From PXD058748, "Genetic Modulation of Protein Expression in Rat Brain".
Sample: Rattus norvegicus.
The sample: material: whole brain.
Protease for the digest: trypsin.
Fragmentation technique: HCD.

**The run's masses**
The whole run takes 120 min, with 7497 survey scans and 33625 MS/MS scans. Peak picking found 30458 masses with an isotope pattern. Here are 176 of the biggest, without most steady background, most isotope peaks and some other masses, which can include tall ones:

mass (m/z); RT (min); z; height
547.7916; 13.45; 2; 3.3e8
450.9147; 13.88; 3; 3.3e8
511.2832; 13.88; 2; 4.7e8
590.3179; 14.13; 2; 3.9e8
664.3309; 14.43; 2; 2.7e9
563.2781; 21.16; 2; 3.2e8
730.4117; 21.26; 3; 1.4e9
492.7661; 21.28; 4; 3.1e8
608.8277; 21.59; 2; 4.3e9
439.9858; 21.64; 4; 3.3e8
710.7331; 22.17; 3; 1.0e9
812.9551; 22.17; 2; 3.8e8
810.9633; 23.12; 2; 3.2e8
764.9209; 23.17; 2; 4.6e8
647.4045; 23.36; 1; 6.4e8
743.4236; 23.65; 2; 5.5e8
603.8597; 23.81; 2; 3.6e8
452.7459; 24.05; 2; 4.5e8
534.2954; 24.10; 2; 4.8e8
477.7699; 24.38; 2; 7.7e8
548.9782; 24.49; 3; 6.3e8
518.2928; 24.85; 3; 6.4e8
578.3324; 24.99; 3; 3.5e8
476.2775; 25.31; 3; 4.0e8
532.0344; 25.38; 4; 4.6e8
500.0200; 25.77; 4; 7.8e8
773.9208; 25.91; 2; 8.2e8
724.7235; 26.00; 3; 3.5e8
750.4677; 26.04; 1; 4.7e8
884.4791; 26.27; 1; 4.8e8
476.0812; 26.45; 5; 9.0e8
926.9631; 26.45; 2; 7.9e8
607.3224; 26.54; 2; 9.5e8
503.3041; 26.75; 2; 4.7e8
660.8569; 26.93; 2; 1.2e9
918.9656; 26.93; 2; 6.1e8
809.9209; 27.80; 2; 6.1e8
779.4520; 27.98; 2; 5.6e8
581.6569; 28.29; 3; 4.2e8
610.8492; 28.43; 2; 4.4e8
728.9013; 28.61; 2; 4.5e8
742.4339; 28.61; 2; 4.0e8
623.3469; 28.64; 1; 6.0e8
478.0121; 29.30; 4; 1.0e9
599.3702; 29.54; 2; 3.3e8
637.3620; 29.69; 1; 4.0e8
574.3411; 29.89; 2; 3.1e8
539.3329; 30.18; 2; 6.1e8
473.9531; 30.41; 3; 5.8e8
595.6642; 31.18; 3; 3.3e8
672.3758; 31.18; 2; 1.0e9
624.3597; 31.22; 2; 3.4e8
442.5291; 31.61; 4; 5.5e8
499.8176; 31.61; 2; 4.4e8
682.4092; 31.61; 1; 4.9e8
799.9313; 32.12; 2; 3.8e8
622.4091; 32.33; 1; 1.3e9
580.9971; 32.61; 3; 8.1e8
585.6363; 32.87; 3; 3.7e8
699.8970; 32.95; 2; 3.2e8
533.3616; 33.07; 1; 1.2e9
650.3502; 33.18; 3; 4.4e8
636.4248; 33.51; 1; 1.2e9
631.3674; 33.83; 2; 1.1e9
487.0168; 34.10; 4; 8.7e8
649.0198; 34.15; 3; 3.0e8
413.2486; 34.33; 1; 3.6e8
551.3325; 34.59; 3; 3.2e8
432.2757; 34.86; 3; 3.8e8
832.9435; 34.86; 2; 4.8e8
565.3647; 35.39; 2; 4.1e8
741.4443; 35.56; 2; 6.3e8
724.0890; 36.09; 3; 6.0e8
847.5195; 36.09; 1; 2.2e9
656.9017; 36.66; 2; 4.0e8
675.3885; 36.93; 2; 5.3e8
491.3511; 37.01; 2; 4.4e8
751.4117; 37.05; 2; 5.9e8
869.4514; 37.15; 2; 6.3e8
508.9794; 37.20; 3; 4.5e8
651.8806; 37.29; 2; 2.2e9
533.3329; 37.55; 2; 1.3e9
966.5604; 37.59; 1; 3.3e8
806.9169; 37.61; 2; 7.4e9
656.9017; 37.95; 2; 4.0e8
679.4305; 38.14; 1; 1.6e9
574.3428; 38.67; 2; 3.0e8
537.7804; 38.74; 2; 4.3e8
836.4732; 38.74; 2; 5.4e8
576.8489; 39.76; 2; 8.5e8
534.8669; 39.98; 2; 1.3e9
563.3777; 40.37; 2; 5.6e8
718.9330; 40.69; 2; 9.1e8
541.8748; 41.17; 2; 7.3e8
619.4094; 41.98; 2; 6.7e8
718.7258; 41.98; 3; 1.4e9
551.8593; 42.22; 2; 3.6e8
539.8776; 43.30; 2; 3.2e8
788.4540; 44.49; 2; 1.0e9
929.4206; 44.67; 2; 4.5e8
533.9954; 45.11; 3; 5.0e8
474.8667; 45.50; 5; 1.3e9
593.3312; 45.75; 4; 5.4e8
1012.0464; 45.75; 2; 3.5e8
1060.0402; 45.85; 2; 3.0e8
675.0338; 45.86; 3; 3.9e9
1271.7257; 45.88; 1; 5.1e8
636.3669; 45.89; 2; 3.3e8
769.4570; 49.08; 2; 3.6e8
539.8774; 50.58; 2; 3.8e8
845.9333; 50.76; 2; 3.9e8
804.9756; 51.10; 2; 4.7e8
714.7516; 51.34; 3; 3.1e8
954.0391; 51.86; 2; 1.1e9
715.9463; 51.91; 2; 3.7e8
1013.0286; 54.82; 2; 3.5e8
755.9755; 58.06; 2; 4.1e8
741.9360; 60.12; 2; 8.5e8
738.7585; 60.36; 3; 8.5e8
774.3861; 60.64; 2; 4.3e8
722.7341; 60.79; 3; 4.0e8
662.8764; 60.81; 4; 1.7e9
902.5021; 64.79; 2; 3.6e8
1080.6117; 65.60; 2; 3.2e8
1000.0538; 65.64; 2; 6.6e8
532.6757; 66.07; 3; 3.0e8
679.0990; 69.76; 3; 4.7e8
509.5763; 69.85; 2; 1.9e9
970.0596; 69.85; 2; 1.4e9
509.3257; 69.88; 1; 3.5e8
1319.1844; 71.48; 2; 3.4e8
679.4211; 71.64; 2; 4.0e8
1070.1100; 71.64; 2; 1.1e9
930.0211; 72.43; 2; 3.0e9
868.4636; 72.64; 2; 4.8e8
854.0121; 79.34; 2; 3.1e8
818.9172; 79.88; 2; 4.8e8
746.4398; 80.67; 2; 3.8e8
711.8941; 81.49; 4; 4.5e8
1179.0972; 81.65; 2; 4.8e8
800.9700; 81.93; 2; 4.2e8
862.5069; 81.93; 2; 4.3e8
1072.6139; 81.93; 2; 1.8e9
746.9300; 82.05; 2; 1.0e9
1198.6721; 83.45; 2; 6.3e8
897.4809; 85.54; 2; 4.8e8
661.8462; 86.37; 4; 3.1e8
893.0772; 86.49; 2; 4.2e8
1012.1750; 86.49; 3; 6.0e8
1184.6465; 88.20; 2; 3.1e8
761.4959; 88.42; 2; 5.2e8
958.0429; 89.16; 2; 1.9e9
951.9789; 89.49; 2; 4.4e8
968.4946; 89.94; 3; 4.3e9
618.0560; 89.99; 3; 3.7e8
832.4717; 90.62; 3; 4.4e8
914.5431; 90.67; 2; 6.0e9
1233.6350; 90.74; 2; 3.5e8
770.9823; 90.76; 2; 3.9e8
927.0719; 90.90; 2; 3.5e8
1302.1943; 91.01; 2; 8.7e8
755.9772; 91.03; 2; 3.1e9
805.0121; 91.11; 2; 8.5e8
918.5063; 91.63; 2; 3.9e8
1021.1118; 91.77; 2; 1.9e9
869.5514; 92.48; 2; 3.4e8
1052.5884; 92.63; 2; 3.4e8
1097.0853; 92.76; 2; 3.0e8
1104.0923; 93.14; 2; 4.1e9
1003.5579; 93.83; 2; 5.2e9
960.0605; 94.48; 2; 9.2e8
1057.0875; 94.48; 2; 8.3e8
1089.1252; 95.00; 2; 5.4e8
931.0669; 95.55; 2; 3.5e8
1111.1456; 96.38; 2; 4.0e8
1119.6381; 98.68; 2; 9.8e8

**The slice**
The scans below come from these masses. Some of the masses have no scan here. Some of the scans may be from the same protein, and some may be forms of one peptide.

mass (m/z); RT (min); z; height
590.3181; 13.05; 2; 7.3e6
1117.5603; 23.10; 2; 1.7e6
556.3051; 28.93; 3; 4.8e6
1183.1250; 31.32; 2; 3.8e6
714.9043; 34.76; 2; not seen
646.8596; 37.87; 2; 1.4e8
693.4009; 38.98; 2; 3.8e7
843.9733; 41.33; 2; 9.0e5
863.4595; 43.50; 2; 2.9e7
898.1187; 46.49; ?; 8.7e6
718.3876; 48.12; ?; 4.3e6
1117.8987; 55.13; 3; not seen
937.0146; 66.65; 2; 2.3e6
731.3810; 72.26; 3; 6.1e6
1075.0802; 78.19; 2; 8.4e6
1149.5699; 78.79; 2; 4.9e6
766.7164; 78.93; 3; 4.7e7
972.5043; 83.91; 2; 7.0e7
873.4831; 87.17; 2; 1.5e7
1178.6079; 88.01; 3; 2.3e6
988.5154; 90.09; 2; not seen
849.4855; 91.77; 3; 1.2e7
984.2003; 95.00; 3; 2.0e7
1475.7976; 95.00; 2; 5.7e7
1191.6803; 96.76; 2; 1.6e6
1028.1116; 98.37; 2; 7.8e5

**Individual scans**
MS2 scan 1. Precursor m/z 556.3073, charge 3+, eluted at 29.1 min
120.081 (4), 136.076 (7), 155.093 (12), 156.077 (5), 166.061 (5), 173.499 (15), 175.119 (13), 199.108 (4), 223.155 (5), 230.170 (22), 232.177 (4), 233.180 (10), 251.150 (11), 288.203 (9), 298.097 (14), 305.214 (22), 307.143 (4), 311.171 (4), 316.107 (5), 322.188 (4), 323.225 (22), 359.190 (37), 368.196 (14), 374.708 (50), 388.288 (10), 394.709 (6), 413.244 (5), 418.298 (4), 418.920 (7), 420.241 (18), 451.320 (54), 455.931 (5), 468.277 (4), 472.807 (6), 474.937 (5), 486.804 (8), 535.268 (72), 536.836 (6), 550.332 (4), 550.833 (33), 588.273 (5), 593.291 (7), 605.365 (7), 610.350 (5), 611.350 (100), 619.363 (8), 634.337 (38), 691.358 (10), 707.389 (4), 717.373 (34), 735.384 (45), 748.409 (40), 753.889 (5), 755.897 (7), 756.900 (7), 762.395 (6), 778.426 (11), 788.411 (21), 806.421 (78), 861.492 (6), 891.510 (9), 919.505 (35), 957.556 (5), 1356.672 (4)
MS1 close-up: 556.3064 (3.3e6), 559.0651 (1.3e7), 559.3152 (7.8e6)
Best candidate: (tmtpro)-DDVTALHC(cam)K(tmtpro) 0.99
From: Signal recognition particle subunit SRP72 (rCG_57035, A6JCW4)
Peak annotations: int(LH-CO) at 223.155, int(LH) at 251.150, int(HC(cam)) at 298.097, intact tag at 305.214, int(ALH) at 322.188, y3 2+ at 374.708, b1 at 420.241, y1 at 451.320, b2 at 535.268, y2 at 611.350, b3 at 634.337, a4 at 707.389, b4-H2O at 717.373, b4 at 735.384, y3 at 748.409, a5 at 778.426, b5-H2O at 788.411, b5 at 806.421, y4 at 861.492, a6 at 891.510, b6 at 919.505

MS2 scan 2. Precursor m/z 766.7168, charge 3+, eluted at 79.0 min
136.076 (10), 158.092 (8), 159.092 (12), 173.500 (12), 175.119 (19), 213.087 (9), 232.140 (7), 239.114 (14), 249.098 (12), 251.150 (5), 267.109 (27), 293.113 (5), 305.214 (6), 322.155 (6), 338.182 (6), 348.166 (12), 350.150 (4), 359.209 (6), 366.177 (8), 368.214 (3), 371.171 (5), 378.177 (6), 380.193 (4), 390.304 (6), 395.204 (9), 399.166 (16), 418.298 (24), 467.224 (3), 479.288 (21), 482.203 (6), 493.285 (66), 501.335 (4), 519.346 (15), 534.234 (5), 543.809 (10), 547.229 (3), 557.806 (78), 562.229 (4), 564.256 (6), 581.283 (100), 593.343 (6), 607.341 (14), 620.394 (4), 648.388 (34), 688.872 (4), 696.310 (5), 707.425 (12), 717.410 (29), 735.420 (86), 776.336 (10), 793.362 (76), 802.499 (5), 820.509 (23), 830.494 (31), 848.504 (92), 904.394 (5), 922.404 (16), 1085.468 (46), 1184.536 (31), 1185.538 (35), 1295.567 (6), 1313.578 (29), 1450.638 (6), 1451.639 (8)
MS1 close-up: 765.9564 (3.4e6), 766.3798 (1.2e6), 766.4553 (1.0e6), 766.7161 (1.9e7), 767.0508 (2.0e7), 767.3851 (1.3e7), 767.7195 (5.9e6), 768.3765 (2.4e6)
Best candidate: (tmtpro)-LTESLHEVYEPDWYGR 0.99
From: Amphiphysin (Amph, O08838)
Peak annotations: imm. Y at 136.076, y1-NH3 at 158.092, imm. W at 159.092, y1 at 175.119, int(PD) at 213.087, y2 at 232.140, int(HE-CO) at 239.114, int(HE-H2O) at 249.098, int(LH) at 251.150, int(HE) at 267.109, int(YE) at 293.113, intact tag at 305.214, int(WY-CO) at 322.155, int(SLH) at 338.182, int(HEV-H2O) at 348.166, int(WY) at 350.150, int(HEV) at 366.177, y3-NH3 at 378.177, int(LHE) at 380.193, a1 at 390.304, y3 at 395.204, int(PDW) at 399.166, b1 at 418.298, int(ESLH) at 467.224, b6 2+ at 493.285, b2-H2O at 501.335, b2 at 519.346, y8-H2O 2+ at 534.234, b7 2+ at 557.806, int(PDWY) at 562.229, y4-NH3 at 564.256, y4 at 581.283, b8 2+ at 607.341, a3 at 620.394, b3 at 648.388, b9 2+ at 688.872, y5 at 696.310, a4 at 707.425, b4-H2O at 717.410, b4 at 735.420, y6-NH3 at 776.336, y6 at 793.362, a5 at 820.509, b5-H2O at 830.494, b5 at 848.504, y7-H2O at 904.394, y7 at 922.404, y8 at 1085.468, y9 at 1184.536, y9 iso1 at 1185.538, y10-H2O at 1295.567, y10 at 1313.578, y11 at 1450.638, y11 iso1 at 1451.639

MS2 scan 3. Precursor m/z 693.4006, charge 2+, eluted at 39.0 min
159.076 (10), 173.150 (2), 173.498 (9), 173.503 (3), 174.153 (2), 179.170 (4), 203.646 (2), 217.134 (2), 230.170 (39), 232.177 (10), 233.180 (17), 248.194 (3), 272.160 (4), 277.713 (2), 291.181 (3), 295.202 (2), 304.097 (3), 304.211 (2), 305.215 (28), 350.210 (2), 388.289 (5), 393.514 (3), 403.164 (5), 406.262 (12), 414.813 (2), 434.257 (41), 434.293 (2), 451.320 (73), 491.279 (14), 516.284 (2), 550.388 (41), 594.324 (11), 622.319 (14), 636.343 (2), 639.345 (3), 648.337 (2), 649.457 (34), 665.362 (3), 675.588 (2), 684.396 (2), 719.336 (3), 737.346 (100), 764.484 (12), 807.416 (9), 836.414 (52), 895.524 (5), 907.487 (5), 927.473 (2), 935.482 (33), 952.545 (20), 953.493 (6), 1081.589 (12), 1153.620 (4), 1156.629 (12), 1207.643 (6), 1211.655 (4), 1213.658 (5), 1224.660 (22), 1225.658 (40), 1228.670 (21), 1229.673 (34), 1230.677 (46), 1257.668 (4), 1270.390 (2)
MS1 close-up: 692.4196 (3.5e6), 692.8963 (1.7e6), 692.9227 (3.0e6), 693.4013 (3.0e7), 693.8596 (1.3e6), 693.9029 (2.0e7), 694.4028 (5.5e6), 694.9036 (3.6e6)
Best candidate: (tmtpro)-EGMDVVK(tmtpro) 0.99
From: Peptidyl-prolyl cis-trans isomerase F, mitochondrial (Ppif, P29117)
Peak annotations: int(GMD) at 304.097, intact tag at 305.215, int(GMDV) at 403.164, a1 at 406.262, b1 at 434.257, y1-NH3 at 434.293, y1 at 451.320, b2 at 491.279, y2 at 550.388, a3 at 594.324, b3 at 622.319, y3 at 649.457, p-H2O 2+ at 684.396, b4-H2O at 719.336, b4 at 737.346, y4 at 764.484, b5 at 836.414, y5 at 895.524, a6 at 907.487, b6 at 935.482, y6 at 952.545

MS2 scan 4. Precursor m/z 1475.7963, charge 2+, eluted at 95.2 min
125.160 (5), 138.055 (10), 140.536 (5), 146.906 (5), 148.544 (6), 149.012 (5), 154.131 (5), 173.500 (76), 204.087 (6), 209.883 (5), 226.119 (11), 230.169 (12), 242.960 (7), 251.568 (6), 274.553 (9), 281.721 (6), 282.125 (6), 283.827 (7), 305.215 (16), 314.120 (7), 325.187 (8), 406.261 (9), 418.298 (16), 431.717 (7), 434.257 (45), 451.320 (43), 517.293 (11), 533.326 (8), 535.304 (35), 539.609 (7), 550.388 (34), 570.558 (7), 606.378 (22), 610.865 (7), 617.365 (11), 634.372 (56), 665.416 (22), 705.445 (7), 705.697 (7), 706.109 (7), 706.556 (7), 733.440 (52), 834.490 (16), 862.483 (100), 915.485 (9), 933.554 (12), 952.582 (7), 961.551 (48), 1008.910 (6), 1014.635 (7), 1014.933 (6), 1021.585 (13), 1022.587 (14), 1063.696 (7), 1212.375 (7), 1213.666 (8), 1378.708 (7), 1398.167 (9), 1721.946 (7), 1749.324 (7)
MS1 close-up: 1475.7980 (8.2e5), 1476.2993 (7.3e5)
Best candidate: (tmtpro)-ETVVEVPQVTWEDIGGLEDVK(tmtpro) 0.99
From: Transitional endoplasmic reticulum ATPase (Vcp, P46462)
Peak annotations: int(PQ) at 226.119, intact tag at 305.215, int(VPQ) at 325.187, a1 at 406.261, b1 at 434.257, y1 at 451.320, b2-H2O at 517.293, b2 at 535.304, y2 at 550.388, a3 at 606.378, b3 at 634.372, y3 at 665.416, a4 at 705.445, b4 at 733.440, a5 at 834.490, b5 at 862.483, a6 at 933.554, b6 at 961.551, y7 at 1021.585, y7 iso1 at 1022.587

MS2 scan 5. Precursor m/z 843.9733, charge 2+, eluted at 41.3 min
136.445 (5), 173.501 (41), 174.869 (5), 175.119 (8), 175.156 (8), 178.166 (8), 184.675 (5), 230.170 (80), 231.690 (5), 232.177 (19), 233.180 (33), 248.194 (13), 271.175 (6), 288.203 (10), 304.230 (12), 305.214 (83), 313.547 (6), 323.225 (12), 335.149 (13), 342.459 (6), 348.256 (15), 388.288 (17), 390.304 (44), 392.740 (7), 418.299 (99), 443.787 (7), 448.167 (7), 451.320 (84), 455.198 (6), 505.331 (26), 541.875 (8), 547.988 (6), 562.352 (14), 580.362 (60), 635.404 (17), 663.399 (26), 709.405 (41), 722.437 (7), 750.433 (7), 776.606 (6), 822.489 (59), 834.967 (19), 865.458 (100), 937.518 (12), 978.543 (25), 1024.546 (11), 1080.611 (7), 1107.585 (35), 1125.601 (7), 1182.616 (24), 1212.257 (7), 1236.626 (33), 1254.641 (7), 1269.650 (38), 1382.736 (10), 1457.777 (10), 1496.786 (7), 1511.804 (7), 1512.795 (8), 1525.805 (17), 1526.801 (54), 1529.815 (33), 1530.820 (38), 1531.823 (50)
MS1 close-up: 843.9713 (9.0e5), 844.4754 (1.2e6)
Best candidate: (tmtpro)-LSGTSDIEEK(tmtpro) 0.99
From: Protein phosphatase 1 regulatory subunit (Ppp1r12b, A6ICC9)
Peak annotations: intact tag at 305.214, a1 at 390.304, b1 at 418.299, y1 at 451.320, b2 at 505.331, b3 at 562.352, y2 at 580.362, a4 at 635.404, b4 at 663.399, y3 at 709.405, a5 at 722.437, b5 at 750.433, y4 at 822.489, p-H2O 2+ at 834.967, b6 at 865.458, y5 at 937.518, b7 at 978.543, y6 at 1024.546, b8 at 1107.585, y7 at 1125.601, y8 at 1182.616, b9 at 1236.626, y9 at 1269.650

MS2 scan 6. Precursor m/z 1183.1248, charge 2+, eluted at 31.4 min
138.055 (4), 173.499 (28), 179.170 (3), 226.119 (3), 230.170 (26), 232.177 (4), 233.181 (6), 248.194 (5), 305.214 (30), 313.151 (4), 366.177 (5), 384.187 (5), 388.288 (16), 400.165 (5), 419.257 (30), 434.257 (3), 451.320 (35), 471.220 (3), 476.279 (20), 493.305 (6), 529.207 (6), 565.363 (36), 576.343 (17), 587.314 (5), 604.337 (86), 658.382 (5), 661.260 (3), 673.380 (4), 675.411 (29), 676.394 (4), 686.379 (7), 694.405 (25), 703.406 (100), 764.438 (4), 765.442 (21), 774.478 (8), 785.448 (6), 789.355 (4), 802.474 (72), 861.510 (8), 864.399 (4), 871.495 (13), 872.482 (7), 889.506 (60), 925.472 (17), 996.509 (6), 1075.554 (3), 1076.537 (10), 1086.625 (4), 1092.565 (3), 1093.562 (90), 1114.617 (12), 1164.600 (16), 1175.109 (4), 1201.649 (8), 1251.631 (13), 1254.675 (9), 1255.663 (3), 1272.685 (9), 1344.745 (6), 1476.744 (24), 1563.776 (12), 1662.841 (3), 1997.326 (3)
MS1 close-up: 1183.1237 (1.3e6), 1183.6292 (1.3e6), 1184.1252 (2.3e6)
Best candidate: (tmtpro)-NGQVVSPQSAPAC(cam)AENK(tmtpro) 0.99
From: Sodium-driven chloride bicarbonate exchanger (Slc4a10, Q80ZA5)
Peak annotations: int(PQ) at 226.119, intact tag at 305.214, int(SPQ) at 313.151, int(PQSA) at 384.187, int(APAC(cam)) at 400.165, b1 at 419.257, y1 at 451.320, b2 at 476.279, int(PAC(cam)AE) at 529.207, y2 at 565.363, a3 at 576.343, b3-NH3 at 587.314, b3 at 604.337, a4 at 675.411, y3-H2O at 676.394, b4-NH3 at 686.379, y3 at 694.405, b4 at 703.406, y4 at 765.442, a5 at 774.478, b5-NH3 at 785.448, b5 at 802.474, a6 at 861.510, b6-H2O at 871.495, b6-NH3 at 872.482, b6 at 889.506, y5 at 925.472, y6 at 996.509, y7-H2O at 1075.554, y7-NH3 at 1076.537, a8 at 1086.625, y7 at 1093.562, b8 at 1114.617, y8 at 1164.600, b9 at 1201.649, y9 at 1251.631, b10-H2O at 1254.675, b10-NH3 at 1255.663, b10 at 1272.685, y11 at 1476.744, y12 at 1563.776, y13 at 1662.841

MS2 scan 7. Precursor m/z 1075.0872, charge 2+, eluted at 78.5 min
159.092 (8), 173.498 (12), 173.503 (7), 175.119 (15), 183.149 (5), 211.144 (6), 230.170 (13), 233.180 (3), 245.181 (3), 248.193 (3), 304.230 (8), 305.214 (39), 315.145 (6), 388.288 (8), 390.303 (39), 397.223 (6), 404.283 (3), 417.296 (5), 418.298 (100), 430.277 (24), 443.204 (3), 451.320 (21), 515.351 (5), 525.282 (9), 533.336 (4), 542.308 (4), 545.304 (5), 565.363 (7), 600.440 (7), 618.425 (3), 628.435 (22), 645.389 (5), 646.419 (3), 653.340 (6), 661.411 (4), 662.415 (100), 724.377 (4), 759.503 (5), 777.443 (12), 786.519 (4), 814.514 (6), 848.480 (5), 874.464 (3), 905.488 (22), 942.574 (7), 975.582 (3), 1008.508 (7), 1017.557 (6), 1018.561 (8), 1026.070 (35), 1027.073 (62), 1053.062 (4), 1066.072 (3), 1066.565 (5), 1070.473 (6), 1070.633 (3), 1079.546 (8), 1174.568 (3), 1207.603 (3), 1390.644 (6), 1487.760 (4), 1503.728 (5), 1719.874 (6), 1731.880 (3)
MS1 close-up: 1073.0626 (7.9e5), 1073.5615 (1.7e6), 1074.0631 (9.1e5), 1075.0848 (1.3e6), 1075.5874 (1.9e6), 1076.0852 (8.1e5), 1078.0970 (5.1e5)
Best candidate: (tmtpro)-LPLWQQAC(cam)ADPNK(tmtpro) 0.99
From: BAR/IMD domain-containing adapter protein 2 (Baiap2, Q6GMN2)
Peak annotations: imm. W at 159.092, int(PL-CO) at 183.149, int(PL) at 211.144, intact tag at 305.214, int(WQ) at 315.145, a1 at 390.303, int(PLW) at 397.223, b1 at 418.298, int(WQQ) at 443.204, y1 at 451.320, b2 at 515.351, int(PLWQ) at 525.282, y2 at 565.363, a3 at 600.440, b3 at 628.435, y3-NH3 at 645.389, int(PLWQQ) at 653.340, y3 at 662.415, int(PLWQQA) at 724.377, y4 at 777.443, a4 at 786.519, b4 at 814.514, y5 at 848.480, b5 at 942.574, y6 at 1008.508, b6 at 1070.633, y7 at 1079.546, y8 at 1207.603, b10 at 1487.760, y10-H2O at 1503.728, y12 at 1731.880

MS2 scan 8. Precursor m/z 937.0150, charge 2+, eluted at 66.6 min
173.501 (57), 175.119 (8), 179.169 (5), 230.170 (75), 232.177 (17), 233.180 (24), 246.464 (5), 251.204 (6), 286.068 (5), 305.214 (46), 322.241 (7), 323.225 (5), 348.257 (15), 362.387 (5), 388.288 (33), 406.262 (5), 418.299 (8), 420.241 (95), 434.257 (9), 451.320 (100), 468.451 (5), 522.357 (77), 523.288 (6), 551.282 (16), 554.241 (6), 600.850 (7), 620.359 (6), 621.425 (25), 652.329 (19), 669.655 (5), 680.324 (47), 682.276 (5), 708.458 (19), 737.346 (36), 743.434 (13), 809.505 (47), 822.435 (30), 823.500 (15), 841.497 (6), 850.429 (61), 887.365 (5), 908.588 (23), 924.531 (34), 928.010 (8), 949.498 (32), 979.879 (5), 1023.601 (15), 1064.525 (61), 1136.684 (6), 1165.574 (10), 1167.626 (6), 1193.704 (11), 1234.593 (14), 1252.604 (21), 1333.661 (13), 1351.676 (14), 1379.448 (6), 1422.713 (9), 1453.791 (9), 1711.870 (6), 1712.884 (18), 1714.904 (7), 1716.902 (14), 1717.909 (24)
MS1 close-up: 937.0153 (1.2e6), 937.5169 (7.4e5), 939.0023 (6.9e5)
Best candidate: (tmtpro)-DMEGLVDTSVAK(tmtpro) 0.99
From: Tuberin (Tsc2, P49816)
Peak annotations: intact tag at 305.214, b1 at 420.241, y1 at 451.320, y2 at 522.357, a2 at 523.288, b2 at 551.282, y3 at 621.425, a3 at 652.329, b3 at 680.324, y4 at 708.458, b4 at 737.346, y5 at 809.505, a5 at 822.435, b5 at 850.429, y6 at 924.531, p-H2O 2+ at 928.010, b6 at 949.498, y7 at 1023.601, b7 at 1064.525, y8 at 1136.684, b8 at 1165.574, y9 at 1193.704, b9-H2O at 1234.593, b9 at 1252.604, b10-H2O at 1333.661, b10 at 1351.676, b11 at 1422.713, y11 at 1453.791

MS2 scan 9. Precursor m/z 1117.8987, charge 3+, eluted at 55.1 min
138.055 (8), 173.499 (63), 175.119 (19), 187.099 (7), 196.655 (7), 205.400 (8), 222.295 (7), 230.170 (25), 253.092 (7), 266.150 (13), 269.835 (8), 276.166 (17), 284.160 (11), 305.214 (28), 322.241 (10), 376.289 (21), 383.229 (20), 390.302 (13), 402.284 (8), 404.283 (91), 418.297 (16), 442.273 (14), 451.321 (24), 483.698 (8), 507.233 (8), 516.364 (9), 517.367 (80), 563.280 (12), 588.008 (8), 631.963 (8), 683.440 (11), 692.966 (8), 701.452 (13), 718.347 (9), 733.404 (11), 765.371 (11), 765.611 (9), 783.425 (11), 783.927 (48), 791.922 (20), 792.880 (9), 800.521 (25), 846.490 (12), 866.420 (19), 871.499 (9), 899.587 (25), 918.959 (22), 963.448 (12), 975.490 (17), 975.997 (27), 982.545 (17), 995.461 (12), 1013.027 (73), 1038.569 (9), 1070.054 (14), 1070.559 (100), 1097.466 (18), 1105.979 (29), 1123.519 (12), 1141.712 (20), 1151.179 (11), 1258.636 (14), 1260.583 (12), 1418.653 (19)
Best candidate: (tmtpro)-VIPSVVIEPASNHEGEEHQETTTGTETR 0.90
From: Amphiphysin (Amph, O08838)
Peak annotations: y1 at 175.119, int(PSV-H2O) at 266.150, y2 at 276.166, int(PSV) at 284.160, intact tag at 305.214, a1 at 376.289, int(PSVV) at 383.229, b1 at 404.283, int(PASNH) at 507.233, b2 at 517.367, y5 at 563.280, b4-H2O at 683.440, b4 at 701.452, y7 at 765.371, b5 at 800.521, y8 at 866.420, b6 at 899.587, y9 at 995.461, y20-NH3 2+ at 1097.466, y20 2+ at 1105.979, y10 at 1123.519, b8 at 1141.712, y11 at 1260.583

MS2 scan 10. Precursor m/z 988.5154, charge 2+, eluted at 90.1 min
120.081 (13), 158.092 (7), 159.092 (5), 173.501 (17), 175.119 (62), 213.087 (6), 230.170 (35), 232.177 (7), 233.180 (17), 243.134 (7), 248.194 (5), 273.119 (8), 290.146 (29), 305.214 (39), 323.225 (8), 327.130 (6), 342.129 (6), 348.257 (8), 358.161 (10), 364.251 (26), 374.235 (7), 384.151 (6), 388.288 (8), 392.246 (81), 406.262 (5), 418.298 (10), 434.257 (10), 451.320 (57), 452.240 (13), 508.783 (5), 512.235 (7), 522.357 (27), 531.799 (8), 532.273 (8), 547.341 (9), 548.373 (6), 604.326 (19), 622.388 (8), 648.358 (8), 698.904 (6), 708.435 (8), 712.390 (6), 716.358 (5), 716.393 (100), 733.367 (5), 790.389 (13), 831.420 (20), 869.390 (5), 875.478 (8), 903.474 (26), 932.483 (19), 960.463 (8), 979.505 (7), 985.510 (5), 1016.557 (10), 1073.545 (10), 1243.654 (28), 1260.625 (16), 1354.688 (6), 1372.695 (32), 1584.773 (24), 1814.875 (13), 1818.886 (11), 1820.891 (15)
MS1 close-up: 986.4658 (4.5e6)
Best candidate: (tmtpro)-SPDEGLIEDLALEDR 0.90
From: Biogenesis of lysosome-related organelles complex 1 subunit 6 (Bloc1s6, Q4V8A6)
Peak annotations: y1-NH3 at 158.092, y1 at 175.119, int(PD) at 213.087, int(IE) at 243.134, y2-NH3 at 273.119, y2 at 290.146, intact tag at 305.214, int(PDE) at 342.129, int(IED) at 358.161, a1 at 364.251, b1 at 392.246, int(PDEGL) at 512.235, y4 at 532.273, b3 at 604.326, y6 at 716.393, b4 at 733.367, b5 at 790.389, y7 at 831.420, a6 at 875.478, b6 at 903.474, y8 at 960.463, p-H2O 2+ at 979.505, b7 at 1016.557, y9 at 1073.545, y11 at 1243.654, b9 at 1260.625, y12-H2O at 1354.688, y12 at 1372.695, y14 at 1584.773

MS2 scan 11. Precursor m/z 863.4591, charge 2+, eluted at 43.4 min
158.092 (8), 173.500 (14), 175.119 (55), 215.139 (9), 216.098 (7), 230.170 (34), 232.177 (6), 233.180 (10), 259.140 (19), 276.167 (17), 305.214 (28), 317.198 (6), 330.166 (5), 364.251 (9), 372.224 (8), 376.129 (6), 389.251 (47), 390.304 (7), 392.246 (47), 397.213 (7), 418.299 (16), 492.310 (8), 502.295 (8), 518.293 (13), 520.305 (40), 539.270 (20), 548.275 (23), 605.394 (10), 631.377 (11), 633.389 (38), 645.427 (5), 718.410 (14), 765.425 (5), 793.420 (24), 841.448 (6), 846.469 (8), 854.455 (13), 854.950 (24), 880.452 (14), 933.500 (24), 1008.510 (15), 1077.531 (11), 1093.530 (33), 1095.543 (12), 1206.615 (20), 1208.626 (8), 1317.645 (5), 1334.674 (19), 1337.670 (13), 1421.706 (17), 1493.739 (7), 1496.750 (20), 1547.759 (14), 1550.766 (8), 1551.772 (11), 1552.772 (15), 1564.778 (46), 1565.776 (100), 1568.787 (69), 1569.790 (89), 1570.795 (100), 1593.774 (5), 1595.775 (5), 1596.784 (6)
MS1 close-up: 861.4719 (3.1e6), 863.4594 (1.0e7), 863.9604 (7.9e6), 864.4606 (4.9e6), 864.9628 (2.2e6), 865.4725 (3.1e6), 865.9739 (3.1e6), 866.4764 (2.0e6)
Best candidate: (tmtpro)-SQLC(cam)SQSLEITR 0.99
From: General vesicular transport factor p115 (Uso1, P41542)
Peak annotations: y1-NH3 at 158.092, y1 at 175.119, int(IT) at 215.139, int(SQ) at 216.098, y2-NH3 at 259.140, y2 at 276.167, intact tag at 305.214, int(SLE) at 330.166, a1 at 364.251, y3-NH3 at 372.224, int(C(cam)SQ) at 376.129, y3 at 389.251, b1 at 392.246, a2 at 492.310, b2-H2O at 502.295, y4 at 518.293, b2 at 520.305, a3 at 605.394, y5 at 631.377, b3 at 633.389, y6 at 718.410, a4 at 765.425, b4 at 793.420, y7 at 846.469, p-H2O 2+ at 854.455, p-NH3 2+ at 854.950, b5 at 880.452, y8 at 933.500, b6 at 1008.510, b7-H2O at 1077.531, y9 at 1093.530, b7 at 1095.543, y10 at 1206.615, b8 at 1208.626, y11-NH3 at 1317.645, y11 at 1334.674, b9 at 1337.670

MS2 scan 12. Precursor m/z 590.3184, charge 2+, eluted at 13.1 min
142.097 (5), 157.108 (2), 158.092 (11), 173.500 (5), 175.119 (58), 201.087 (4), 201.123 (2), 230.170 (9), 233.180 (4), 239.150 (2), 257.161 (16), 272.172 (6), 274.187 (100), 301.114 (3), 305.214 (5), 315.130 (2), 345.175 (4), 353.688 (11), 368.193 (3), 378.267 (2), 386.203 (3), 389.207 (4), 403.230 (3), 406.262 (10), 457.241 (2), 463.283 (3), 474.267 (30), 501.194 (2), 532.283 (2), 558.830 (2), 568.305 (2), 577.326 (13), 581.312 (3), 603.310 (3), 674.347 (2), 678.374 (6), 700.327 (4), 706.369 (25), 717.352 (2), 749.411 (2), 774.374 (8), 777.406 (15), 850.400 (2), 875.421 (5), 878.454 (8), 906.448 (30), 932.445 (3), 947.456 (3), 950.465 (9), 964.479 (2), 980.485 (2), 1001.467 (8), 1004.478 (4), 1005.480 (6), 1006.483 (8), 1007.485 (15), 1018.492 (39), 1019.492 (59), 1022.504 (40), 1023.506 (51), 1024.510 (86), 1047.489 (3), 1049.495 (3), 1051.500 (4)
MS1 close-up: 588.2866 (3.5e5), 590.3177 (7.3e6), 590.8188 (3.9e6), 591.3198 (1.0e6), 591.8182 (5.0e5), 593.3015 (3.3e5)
Best candidate: (tmtpro)-TGNEAEVR 0.99
From: Netrin receptor DCC (Dcc, Q63155)
Peak annotations: y1-H2O at 157.108, y1-NH3 at 158.092, y1 at 175.119, int(EA) at 201.087, y2-NH3 at 257.161, y2 at 274.187, int(GNE) at 301.114, intact tag at 305.214, int(NEA) at 315.130, a1 at 378.267, y3-NH3 at 386.203, y3 at 403.230, b1 at 406.262, y4-NH3 at 457.241, b2 at 463.283, y4 at 474.267, b3 at 577.326, p-H2O 2+ at 581.312, y5 at 603.310, a4 at 678.374, y6-NH3 at 700.327, b4 at 706.369, y6 at 717.352, a5 at 749.411, y7 at 774.374, b5 at 777.406, a6 at 878.454, b6 at 906.448

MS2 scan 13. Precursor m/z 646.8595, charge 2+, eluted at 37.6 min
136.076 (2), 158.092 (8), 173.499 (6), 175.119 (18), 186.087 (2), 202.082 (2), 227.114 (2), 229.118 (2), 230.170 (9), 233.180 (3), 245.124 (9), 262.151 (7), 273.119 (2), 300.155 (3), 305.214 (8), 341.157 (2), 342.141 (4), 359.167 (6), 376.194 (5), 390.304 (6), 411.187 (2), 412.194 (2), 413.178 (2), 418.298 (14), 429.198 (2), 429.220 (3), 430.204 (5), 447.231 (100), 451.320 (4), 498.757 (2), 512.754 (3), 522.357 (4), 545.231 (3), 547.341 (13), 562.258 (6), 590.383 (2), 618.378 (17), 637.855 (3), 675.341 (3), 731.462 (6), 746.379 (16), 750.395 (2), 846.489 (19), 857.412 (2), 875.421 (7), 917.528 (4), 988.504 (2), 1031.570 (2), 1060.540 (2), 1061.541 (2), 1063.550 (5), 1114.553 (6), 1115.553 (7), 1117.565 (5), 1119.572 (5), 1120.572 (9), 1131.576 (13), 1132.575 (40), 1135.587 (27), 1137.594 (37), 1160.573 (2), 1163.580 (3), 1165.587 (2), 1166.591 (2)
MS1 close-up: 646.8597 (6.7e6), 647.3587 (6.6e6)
Best candidate: (tmtpro)-LEALDANSR 0.99
From: Clathrin light chain A (Clta, P08081)
Peak annotations: y1-NH3 at 158.092, y1 at 175.119, int(AN) at 186.087, int(NS) at 202.082, int(LD) at 229.118, y2-NH3 at 245.124, y2 at 262.151, y5-NH3 2+ at 273.119, int(ALD) at 300.155, intact tag at 305.214, y3-NH3 at 359.167, y3 at 376.194, a1 at 390.304, b1 at 418.298, int(EALD) at 429.198, y4-H2O at 429.220, y4-NH3 at 430.204, y4 at 447.231, y5-NH3 at 545.231, b2 at 547.341, y5 at 562.258, a3 at 590.383, b3 at 618.378, p-H2O 2+ at 637.855, y6 at 675.341, b4 at 731.462, y7 at 746.379, b5 at 846.489, y8-H2O at 857.412, y8 at 875.421, b6 at 917.528, b7 at 1031.570

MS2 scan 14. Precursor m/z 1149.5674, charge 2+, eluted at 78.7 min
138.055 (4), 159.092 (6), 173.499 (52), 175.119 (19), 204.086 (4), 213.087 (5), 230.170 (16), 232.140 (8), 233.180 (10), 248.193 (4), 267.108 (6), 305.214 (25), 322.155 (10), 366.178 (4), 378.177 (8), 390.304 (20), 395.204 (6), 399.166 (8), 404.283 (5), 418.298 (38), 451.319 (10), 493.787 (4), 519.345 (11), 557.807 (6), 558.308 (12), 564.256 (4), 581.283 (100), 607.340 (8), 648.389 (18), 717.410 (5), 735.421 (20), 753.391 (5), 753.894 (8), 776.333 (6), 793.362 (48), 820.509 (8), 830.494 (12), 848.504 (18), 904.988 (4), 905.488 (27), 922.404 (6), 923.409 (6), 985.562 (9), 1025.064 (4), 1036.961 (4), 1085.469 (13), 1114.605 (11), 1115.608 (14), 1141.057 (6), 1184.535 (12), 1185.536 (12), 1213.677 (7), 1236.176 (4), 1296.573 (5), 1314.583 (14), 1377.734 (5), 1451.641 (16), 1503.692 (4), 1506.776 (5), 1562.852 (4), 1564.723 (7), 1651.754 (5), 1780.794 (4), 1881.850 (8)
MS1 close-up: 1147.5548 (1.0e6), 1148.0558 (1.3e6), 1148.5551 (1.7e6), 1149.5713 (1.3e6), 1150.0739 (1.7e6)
The same neutral mass as scan 2, at another charge and at about the same time. Shared peaks include that scan's y1, y2, y3, y4, y6, y7, y8 and y9.
Best candidate: (tmtpro)-LTESLHEVYEPDWYGR 0.99
From: Amphiphysin (Amph, O08838)
Peak annotations: imm. W at 159.092, y1 at 175.119, int(PD) at 213.087, y2 at 232.140, int(HE) at 267.108, intact tag at 305.214, int(HEV) at 366.178, y3-NH3 at 378.177, a1 at 390.304, y3 at 395.204, int(PDW) at 399.166, b1 at 418.298, b2 at 519.345, y4-NH3 at 564.256, y4 at 581.283, b8 2+ at 607.340, b3 at 648.389, b4-H2O at 717.410, b4 at 735.421, b10 2+ at 753.391, y6-NH3 at 776.333, y6 at 793.362, a5 at 820.509, b5-H2O at 830.494, b5 at 848.504, y7 at 922.404, y7 iso1 at 923.409, b6 at 985.562, y8 at 1085.469, b7 at 1114.605, b7 iso1 at 1115.608, p-NH3 2+ at 1141.057, y9 at 1184.535, y9 iso1 at 1185.536, b8 at 1213.677

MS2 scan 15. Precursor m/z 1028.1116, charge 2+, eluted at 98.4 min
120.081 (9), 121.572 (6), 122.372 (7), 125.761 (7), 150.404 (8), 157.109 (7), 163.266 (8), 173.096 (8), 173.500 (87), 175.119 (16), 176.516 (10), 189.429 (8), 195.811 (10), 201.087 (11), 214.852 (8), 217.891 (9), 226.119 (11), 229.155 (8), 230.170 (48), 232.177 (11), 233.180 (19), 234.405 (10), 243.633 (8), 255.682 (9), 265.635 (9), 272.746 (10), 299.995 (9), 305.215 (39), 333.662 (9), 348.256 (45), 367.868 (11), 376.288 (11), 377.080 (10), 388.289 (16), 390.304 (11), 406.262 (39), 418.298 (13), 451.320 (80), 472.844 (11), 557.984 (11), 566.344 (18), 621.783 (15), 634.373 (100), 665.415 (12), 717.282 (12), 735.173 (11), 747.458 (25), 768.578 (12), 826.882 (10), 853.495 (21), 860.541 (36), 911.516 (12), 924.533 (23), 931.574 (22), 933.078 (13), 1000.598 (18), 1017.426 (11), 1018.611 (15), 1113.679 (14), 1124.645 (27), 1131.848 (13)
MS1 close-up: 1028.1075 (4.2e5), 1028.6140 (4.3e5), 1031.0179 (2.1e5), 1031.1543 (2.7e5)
Best candidate: (tmtpro)-TIDILASLATSVDK(tmtpro) 0.99
From: Gamma-tubulin complex component (Tubgcp2, A6HXD6)
Peak annotations: intact tag at 305.215, b1 at 406.262, y1 at 451.320, y2 at 566.344, b3 at 634.373, y3 at 665.415, b4 at 747.458, y5 at 853.495, b5 at 860.541, y6 at 924.533, b6 at 931.574, b7-H2O at 1000.598, b7 at 1018.611, b8-H2O at 1113.679, y8 at 1124.645

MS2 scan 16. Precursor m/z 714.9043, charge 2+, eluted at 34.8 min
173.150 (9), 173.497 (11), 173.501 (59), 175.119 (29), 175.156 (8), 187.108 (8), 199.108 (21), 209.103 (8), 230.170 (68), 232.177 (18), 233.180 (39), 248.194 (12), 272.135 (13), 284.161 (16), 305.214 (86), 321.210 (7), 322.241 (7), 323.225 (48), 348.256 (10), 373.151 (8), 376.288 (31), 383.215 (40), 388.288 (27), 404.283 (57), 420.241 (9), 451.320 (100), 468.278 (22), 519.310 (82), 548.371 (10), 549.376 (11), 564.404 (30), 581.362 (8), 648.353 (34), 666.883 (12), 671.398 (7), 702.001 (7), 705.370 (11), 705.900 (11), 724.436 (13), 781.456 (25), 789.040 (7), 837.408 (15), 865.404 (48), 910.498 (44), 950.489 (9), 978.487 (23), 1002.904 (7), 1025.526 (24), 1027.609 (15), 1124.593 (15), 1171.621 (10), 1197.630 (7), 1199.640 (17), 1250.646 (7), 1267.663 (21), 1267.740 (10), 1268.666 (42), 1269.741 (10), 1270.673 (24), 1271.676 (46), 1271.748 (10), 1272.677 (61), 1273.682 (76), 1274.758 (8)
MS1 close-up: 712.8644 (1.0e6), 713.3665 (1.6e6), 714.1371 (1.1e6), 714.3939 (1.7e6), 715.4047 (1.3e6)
Best candidate: (tmtpro)-VDEGC(cam)LK(tmtpro) 0.99
From: Diacylglycerol kinase (Dgke, A0A096UWG9)
Peak annotations: intact tag at 305.214, a1 at 376.288, b1 at 404.283, y1 at 451.320, b2 at 519.310, y2 at 564.404, b3 at 648.353, b4 at 705.370, p-H2O 2+ at 705.900, y3 at 724.436, y4 at 781.456, a5 at 837.408, b5 at 865.404, y5 at 910.498, a6 at 950.489, b6 at 978.487, y6 at 1025.526

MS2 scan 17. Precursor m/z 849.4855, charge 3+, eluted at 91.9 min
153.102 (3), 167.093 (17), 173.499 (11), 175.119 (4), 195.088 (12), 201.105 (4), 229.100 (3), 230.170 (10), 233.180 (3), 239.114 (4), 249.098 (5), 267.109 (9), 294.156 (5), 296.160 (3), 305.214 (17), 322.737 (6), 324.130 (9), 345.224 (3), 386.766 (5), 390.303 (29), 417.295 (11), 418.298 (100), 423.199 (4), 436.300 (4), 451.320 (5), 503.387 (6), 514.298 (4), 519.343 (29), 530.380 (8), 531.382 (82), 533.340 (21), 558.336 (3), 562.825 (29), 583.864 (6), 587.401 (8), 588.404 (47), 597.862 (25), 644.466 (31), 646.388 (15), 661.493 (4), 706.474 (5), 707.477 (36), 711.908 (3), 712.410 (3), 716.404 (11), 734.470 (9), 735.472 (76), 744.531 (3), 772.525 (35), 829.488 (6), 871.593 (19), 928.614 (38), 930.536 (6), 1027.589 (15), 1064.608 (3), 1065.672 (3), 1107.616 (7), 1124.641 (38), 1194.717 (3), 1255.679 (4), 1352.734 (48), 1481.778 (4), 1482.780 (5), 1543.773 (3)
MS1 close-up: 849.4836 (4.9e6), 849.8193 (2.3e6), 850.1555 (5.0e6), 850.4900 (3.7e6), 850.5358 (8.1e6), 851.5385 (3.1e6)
Best candidate: (tmtpro)-LLIQVGHEPMPPTLGTNVLGR 0.99
From: Mitochondrial carrier homolog 1 (Mtch1, B0BN30)
Peak annotations: int(GH-CO) at 167.093, y1 at 175.119, int(GH) at 195.088, int(PM-CO) at 201.105, int(PM) at 229.100, int(HE-CO) at 239.114, int(HE-H2O) at 249.098, int(HE) at 267.109, int(VGH) at 294.156, int(PPT) at 296.160, intact tag at 305.214, int(GHE) at 324.130, y3 at 345.224, a1 at 390.303, b1 at 418.298, int(VGHE) at 423.199, a2 at 503.387, y10 2+ at 514.298, b2 at 531.382, b7 2+ at 533.340, y5 at 558.336, y11 2+ at 562.825, b8 2+ at 597.862, b3 at 644.466, b9 2+ at 646.388, b10 2+ at 711.908, b10 2+ iso1 at 712.410, y7 at 716.404, a4 at 744.531, b4 at 772.525, y8 at 829.488, b5 at 871.593, b6 at 928.614, y9 at 930.536, y10 at 1027.589, b7 at 1065.672, y11-NH3 at 1107.616, y11 at 1124.641, b8 at 1194.717, y12 at 1255.679, y13 at 1352.734, y14 at 1481.778, y14 iso1 at 1482.780

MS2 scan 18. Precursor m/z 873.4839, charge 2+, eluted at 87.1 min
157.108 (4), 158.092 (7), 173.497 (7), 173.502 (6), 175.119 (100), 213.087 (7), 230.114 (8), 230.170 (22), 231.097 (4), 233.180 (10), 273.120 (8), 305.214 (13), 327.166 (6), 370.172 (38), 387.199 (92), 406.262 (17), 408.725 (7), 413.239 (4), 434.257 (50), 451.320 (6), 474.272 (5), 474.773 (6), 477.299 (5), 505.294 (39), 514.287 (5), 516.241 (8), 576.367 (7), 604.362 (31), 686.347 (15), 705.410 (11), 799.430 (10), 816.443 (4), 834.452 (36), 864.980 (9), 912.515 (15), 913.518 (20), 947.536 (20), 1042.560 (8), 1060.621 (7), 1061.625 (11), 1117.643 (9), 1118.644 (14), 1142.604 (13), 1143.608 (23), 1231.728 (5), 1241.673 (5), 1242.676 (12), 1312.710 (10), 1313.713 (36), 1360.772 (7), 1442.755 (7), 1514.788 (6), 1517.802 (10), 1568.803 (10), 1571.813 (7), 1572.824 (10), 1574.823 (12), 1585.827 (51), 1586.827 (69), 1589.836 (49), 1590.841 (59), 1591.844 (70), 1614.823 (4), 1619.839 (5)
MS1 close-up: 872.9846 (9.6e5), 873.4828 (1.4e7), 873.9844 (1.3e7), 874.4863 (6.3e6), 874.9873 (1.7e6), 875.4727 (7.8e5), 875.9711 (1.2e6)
Best candidate: (tmtpro)-EAVTEILGIEPDR 0.99
From: Translin (Tsn, E9PT79)
Peak annotations: y1-H2O at 157.108, y1-NH3 at 158.092, y1 at 175.119, int(PD) at 213.087, int(TE) at 231.097, y2-NH3 at 273.120, intact tag at 305.214, y3-NH3 at 370.172, y3 at 387.199, a1 at 406.262, int(EILG) at 413.239, b1 at 434.257, a2 at 477.299, b2 at 505.294, y4 at 516.241, a3 at 576.367, b3 at 604.362, y6 at 686.347, b4 at 705.410, y7 at 799.430, b5-H2O at 816.443, b5 at 834.452, y8 at 912.515, b6 at 947.536, b7 at 1060.621, b8 at 1117.643, y10 at 1142.604, y11 at 1241.673, y12 at 1312.710

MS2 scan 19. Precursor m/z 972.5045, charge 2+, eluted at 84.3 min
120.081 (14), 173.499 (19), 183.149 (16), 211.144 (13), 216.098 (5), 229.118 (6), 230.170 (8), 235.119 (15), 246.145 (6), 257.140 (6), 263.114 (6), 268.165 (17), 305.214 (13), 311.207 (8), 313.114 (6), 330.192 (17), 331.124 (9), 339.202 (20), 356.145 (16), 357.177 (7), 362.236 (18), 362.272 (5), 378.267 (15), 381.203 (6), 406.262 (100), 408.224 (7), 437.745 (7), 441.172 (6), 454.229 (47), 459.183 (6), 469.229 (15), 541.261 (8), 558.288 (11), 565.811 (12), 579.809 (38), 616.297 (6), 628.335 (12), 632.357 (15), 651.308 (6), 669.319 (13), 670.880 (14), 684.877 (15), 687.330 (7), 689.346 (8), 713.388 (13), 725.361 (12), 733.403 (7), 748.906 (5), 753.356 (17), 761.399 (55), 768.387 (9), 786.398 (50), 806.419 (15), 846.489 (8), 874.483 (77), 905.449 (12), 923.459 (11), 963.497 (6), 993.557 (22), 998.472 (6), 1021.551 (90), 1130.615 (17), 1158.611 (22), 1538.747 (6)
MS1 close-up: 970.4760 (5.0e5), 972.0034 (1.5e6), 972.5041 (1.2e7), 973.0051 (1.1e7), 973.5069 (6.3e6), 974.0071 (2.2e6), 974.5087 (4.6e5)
Best candidate: (tmtpro)-TPEELFHPLGADSQV 0.99
From: Solute carrier family 2, facilitated glucose transporter member 1 (Slc2a1, P11167)
Peak annotations: imm. F at 120.081, int(PL-CO) at 183.149, int(PL) at 211.144, int(SQ) at 216.098, y2-NH3 at 229.118, int(HP) at 235.119, y2 at 246.145, int(PLG) at 268.165, intact tag at 305.214, int(DSQ-H2O) at 313.114, int(DSQ) at 331.124, int(PLGA) at 339.202, int(PEE) at 356.145, int(LGAD) at 357.177, a1 at 378.267, b1 at 406.262, int(PLGAD) at 454.229, int(PEEL) at 469.229, int(PLGADS) at 541.261, b7 2+ at 579.809, int(PEELF) at 616.297, b8 2+ at 628.335, b3 at 632.357, b9 2+ at 684.877, y7 at 689.346, b10 2+ at 713.388, a4 at 733.403, b11 2+ at 748.906, int(PEELFH) at 753.356, b4 at 761.399, y8-H2O at 768.387, y8 at 786.398, b12 2+ at 806.419, a5 at 846.489, b5 at 874.483, y9-H2O at 905.449, y9 at 923.459, p-H2O 2+ at 963.497, a6 at 993.557, b6 at 1021.551, a7 at 1130.615, b7 at 1158.611, y14 at 1538.747

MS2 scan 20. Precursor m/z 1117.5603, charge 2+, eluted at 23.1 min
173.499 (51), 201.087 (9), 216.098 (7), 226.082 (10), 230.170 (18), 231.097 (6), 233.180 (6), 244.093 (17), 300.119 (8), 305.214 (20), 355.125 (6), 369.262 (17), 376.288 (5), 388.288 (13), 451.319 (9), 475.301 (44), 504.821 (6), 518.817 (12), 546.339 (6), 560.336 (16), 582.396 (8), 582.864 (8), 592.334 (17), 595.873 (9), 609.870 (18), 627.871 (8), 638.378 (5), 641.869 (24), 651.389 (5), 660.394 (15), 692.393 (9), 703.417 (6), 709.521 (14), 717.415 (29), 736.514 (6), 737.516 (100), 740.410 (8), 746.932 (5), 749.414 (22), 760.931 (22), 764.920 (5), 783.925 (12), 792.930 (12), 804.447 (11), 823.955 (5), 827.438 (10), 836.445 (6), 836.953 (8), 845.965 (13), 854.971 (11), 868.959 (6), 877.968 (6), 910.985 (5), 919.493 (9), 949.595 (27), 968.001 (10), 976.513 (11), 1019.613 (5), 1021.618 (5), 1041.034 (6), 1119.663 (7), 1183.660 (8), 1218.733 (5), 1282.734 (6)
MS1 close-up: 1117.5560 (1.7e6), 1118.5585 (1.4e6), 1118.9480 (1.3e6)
Best candidate: (tmtpro)-K(tmtpro)PDSM(ox)VTNSSTENEA 0.99
From: Cytoplasmic dynein 1 light intermediate chain 2 (Dync1li2, Q62698)
Peak annotations: y2-H2O at 201.087, int(PDS) at 300.119, intact tag at 305.214, b7 2+ at 692.393, a1 at 709.521, b1 at 737.516, b8-H2O 2+ at 740.410, b8 2+ at 749.414, b9-H2O 2+ at 783.925, b9 2+ at 792.930, b10-H2O 2+ at 827.438, b10 2+ at 836.445, b10 2+ iso1 at 836.953, b11-H2O 2+ at 877.968, b3 at 949.595, b5-CH4SO at 1119.663, b5 at 1183.660, b6-CH4SO at 1218.733, b6 at 1282.734

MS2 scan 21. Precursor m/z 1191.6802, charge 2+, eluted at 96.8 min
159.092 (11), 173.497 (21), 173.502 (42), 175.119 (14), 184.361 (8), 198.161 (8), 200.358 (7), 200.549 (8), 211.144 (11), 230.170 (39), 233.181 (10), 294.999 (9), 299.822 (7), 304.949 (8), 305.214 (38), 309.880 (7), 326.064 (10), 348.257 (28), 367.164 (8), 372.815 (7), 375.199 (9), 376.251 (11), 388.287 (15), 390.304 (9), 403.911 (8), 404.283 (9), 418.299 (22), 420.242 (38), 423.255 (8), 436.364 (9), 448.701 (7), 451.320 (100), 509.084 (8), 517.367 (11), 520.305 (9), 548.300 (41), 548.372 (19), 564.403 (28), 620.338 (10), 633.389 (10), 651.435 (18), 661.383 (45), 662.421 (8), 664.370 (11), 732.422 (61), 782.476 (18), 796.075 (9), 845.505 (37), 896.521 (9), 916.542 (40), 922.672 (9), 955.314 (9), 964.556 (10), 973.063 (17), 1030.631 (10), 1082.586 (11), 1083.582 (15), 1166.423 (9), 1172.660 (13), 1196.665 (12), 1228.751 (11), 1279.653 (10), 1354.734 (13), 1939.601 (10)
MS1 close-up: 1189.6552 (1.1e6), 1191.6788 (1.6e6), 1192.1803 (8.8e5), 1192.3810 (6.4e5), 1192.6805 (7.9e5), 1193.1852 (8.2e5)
Best candidate: (tmtpro)-DQLALAIGTLGENMSLK(tmtpro) 0.99
From: Elongation factor Ts, mitochondrial (Tsfm, Q9QYU2)
Peak annotations: intact tag at 305.214, b1 at 420.242, y1 at 451.320, a2 at 520.305, b2 at 548.300, y2 at 564.403, a3 at 633.389, y3 at 651.435, b3 at 661.383, b4 at 732.422, y4 at 782.476, b5 at 845.505, y5 at 896.521, b6 at 916.542, y16-H2O 2+ at 973.063, y7 at 1082.586, y7 iso1 at 1083.582

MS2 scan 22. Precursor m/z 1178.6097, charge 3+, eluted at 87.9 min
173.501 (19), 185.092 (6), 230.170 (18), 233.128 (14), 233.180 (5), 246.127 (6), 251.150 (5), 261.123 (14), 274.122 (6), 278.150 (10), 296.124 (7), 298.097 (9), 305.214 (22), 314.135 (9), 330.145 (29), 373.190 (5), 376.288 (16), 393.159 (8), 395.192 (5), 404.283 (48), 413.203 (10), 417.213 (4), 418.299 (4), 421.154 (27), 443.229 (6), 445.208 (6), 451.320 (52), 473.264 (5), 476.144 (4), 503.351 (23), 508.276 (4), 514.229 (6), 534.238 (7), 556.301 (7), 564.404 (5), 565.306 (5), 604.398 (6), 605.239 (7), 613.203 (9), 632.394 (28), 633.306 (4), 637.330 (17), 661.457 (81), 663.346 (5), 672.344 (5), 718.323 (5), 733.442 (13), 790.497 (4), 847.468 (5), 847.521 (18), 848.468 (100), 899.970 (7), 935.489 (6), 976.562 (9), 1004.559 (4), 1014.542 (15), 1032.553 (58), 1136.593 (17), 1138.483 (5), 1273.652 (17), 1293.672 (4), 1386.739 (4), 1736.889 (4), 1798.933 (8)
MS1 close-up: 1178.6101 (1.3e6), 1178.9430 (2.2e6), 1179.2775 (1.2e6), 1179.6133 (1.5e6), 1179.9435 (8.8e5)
Best candidate: (tmtpro)-VVETDPSPYC(cam)IVAPDTVIHC(cam)EGEPIK(tmtpro) 0.99
From: Transitional endoplasmic reticulum ATPase (Vcp, P46462)
Peak annotations: int(PS) at 185.092, int(PY-CO) at 233.128, int(C(cam)I-CO) at 246.127, int(IH) at 251.150, int(PY) at 261.123, int(C(cam)I) at 274.122, int(TDP-H2O) at 296.124, int(HC(cam)) at 298.097, intact tag at 305.214, int(TDP) at 314.135, int(C(cam)IV) at 373.190, a1 at 376.288, b1 at 404.283, int(PDTV) at 413.203, int(PYC(cam)) at 421.154, int(PSPY) at 445.208, y1 at 451.320, int(C(cam)EGE) at 476.144, b2 at 503.351, int(PYC(cam)I) at 534.238, y2 at 564.404, a3 at 604.398, int(PSPYC(cam)) at 605.239, b3 at 632.394, int(PYC(cam)IV) at 633.306, y8 2+ at 637.330, y3 at 661.457, int(PDTVIH) at 663.346, int(PSPYC(cam)I) at 718.323, b4 at 733.442, y4 at 790.497, y5 at 847.521, b5 at 848.468, y13 2+ at 899.970, y14 2+ at 935.489, y6 at 976.562, a7 at 1004.559, b7-H2O at 1014.542, b7 at 1032.553, y7 at 1136.593, y8 at 1273.652, y9 at 1386.739, y13 at 1798.933

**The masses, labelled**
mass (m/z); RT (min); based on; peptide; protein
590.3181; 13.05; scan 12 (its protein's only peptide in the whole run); (tmtpro)-TGNEAEVR; Dcc (rests on one peptide)
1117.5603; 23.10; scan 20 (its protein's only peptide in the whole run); (tmtpro)-K(tmtpro)PDSM(ox)VTNSSTENEA; Dync1li2 (rests on one peptide)
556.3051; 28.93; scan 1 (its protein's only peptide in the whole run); (tmtpro)-DDVTALHC(cam)K(tmtpro); Signal recognition particle subunit SRP72 (A6JCW4) (rests on one peptide)
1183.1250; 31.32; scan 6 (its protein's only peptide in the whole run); (tmtpro)-NGQVVSPQSAPAC(cam)AENK(tmtpro); Slc4a10 (rests on one peptide)
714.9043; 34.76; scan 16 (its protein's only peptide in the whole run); (tmtpro)-VDEGC(cam)LK(tmtpro); Dgke (rests on one peptide)
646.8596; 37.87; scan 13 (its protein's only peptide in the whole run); (tmtpro)-LEALDANSR; Clta (rests on one peptide)
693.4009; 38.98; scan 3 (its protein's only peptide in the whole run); (tmtpro)-EGMDVVK(tmtpro); Ppif (rests on one peptide)
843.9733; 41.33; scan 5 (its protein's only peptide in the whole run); (tmtpro)-LSGTSDIEEK(tmtpro); Ppp1r12b (rests on one peptide)
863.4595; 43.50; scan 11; (tmtpro)-SQLC(cam)SQSLEITR; Uso1
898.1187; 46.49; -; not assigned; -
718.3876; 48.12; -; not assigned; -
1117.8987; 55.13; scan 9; (tmtpro)-VIPSVVIEPASNHEGEEHQETTTGTETR; Amph
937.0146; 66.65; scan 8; (tmtpro)-DMEGLVDTSVAK(tmtpro); Tsc2
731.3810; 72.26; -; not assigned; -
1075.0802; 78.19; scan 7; (tmtpro)-LPLWQQAC(cam)ADPNK(tmtpro); Baiap2
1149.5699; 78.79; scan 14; (tmtpro)-LTESLHEVYEPDWYGR; Amph
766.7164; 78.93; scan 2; (tmtpro)-LTESLHEVYEPDWYGR; Amph
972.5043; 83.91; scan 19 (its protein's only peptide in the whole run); (tmtpro)-TPEELFHPLGADSQV; Slc2a1 (rests on one peptide)
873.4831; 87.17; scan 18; (tmtpro)-EAVTEILGIEPDR; Tsn
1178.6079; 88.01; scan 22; (tmtpro)-VVETDPSPYC(cam)IVAPDTVIHC(cam)EGEPIK(tmtpro); Vcp
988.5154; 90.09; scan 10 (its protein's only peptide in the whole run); (tmtpro)-SPDEGLIEDLALEDR; Bloc1s6 (rests on one peptide)
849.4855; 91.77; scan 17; (tmtpro)-LLIQVGHEPMPPTLGTNVLGR; Mtch1
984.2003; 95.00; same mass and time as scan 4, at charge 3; (tmtpro)-ETVVEVPQVTWEDIGGLEDVK(tmtpro); Vcp
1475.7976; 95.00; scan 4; (tmtpro)-ETVVEVPQVTWEDIGGLEDVK(tmtpro); Vcp
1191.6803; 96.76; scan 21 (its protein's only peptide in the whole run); (tmtpro)-DQLALAIGTLGENMSLK(tmtpro); Tsfm (rests on one peptide)
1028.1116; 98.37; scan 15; (tmtpro)-TIDILASLATSVDK(tmtpro); Tubgcp2

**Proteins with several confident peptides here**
- Scans 2, 9 and 14: 2 peptides of Amphiphysin (Amph, O08838). These scans cover residues 77-92 and 529-556 of its 683 residues.
- Scans 4 and 22: 2 peptides of Transitional endoplasmic reticulum ATPase (Vcp, P46462). These scans cover residues 165-190 and 466-486 of its 806 residues.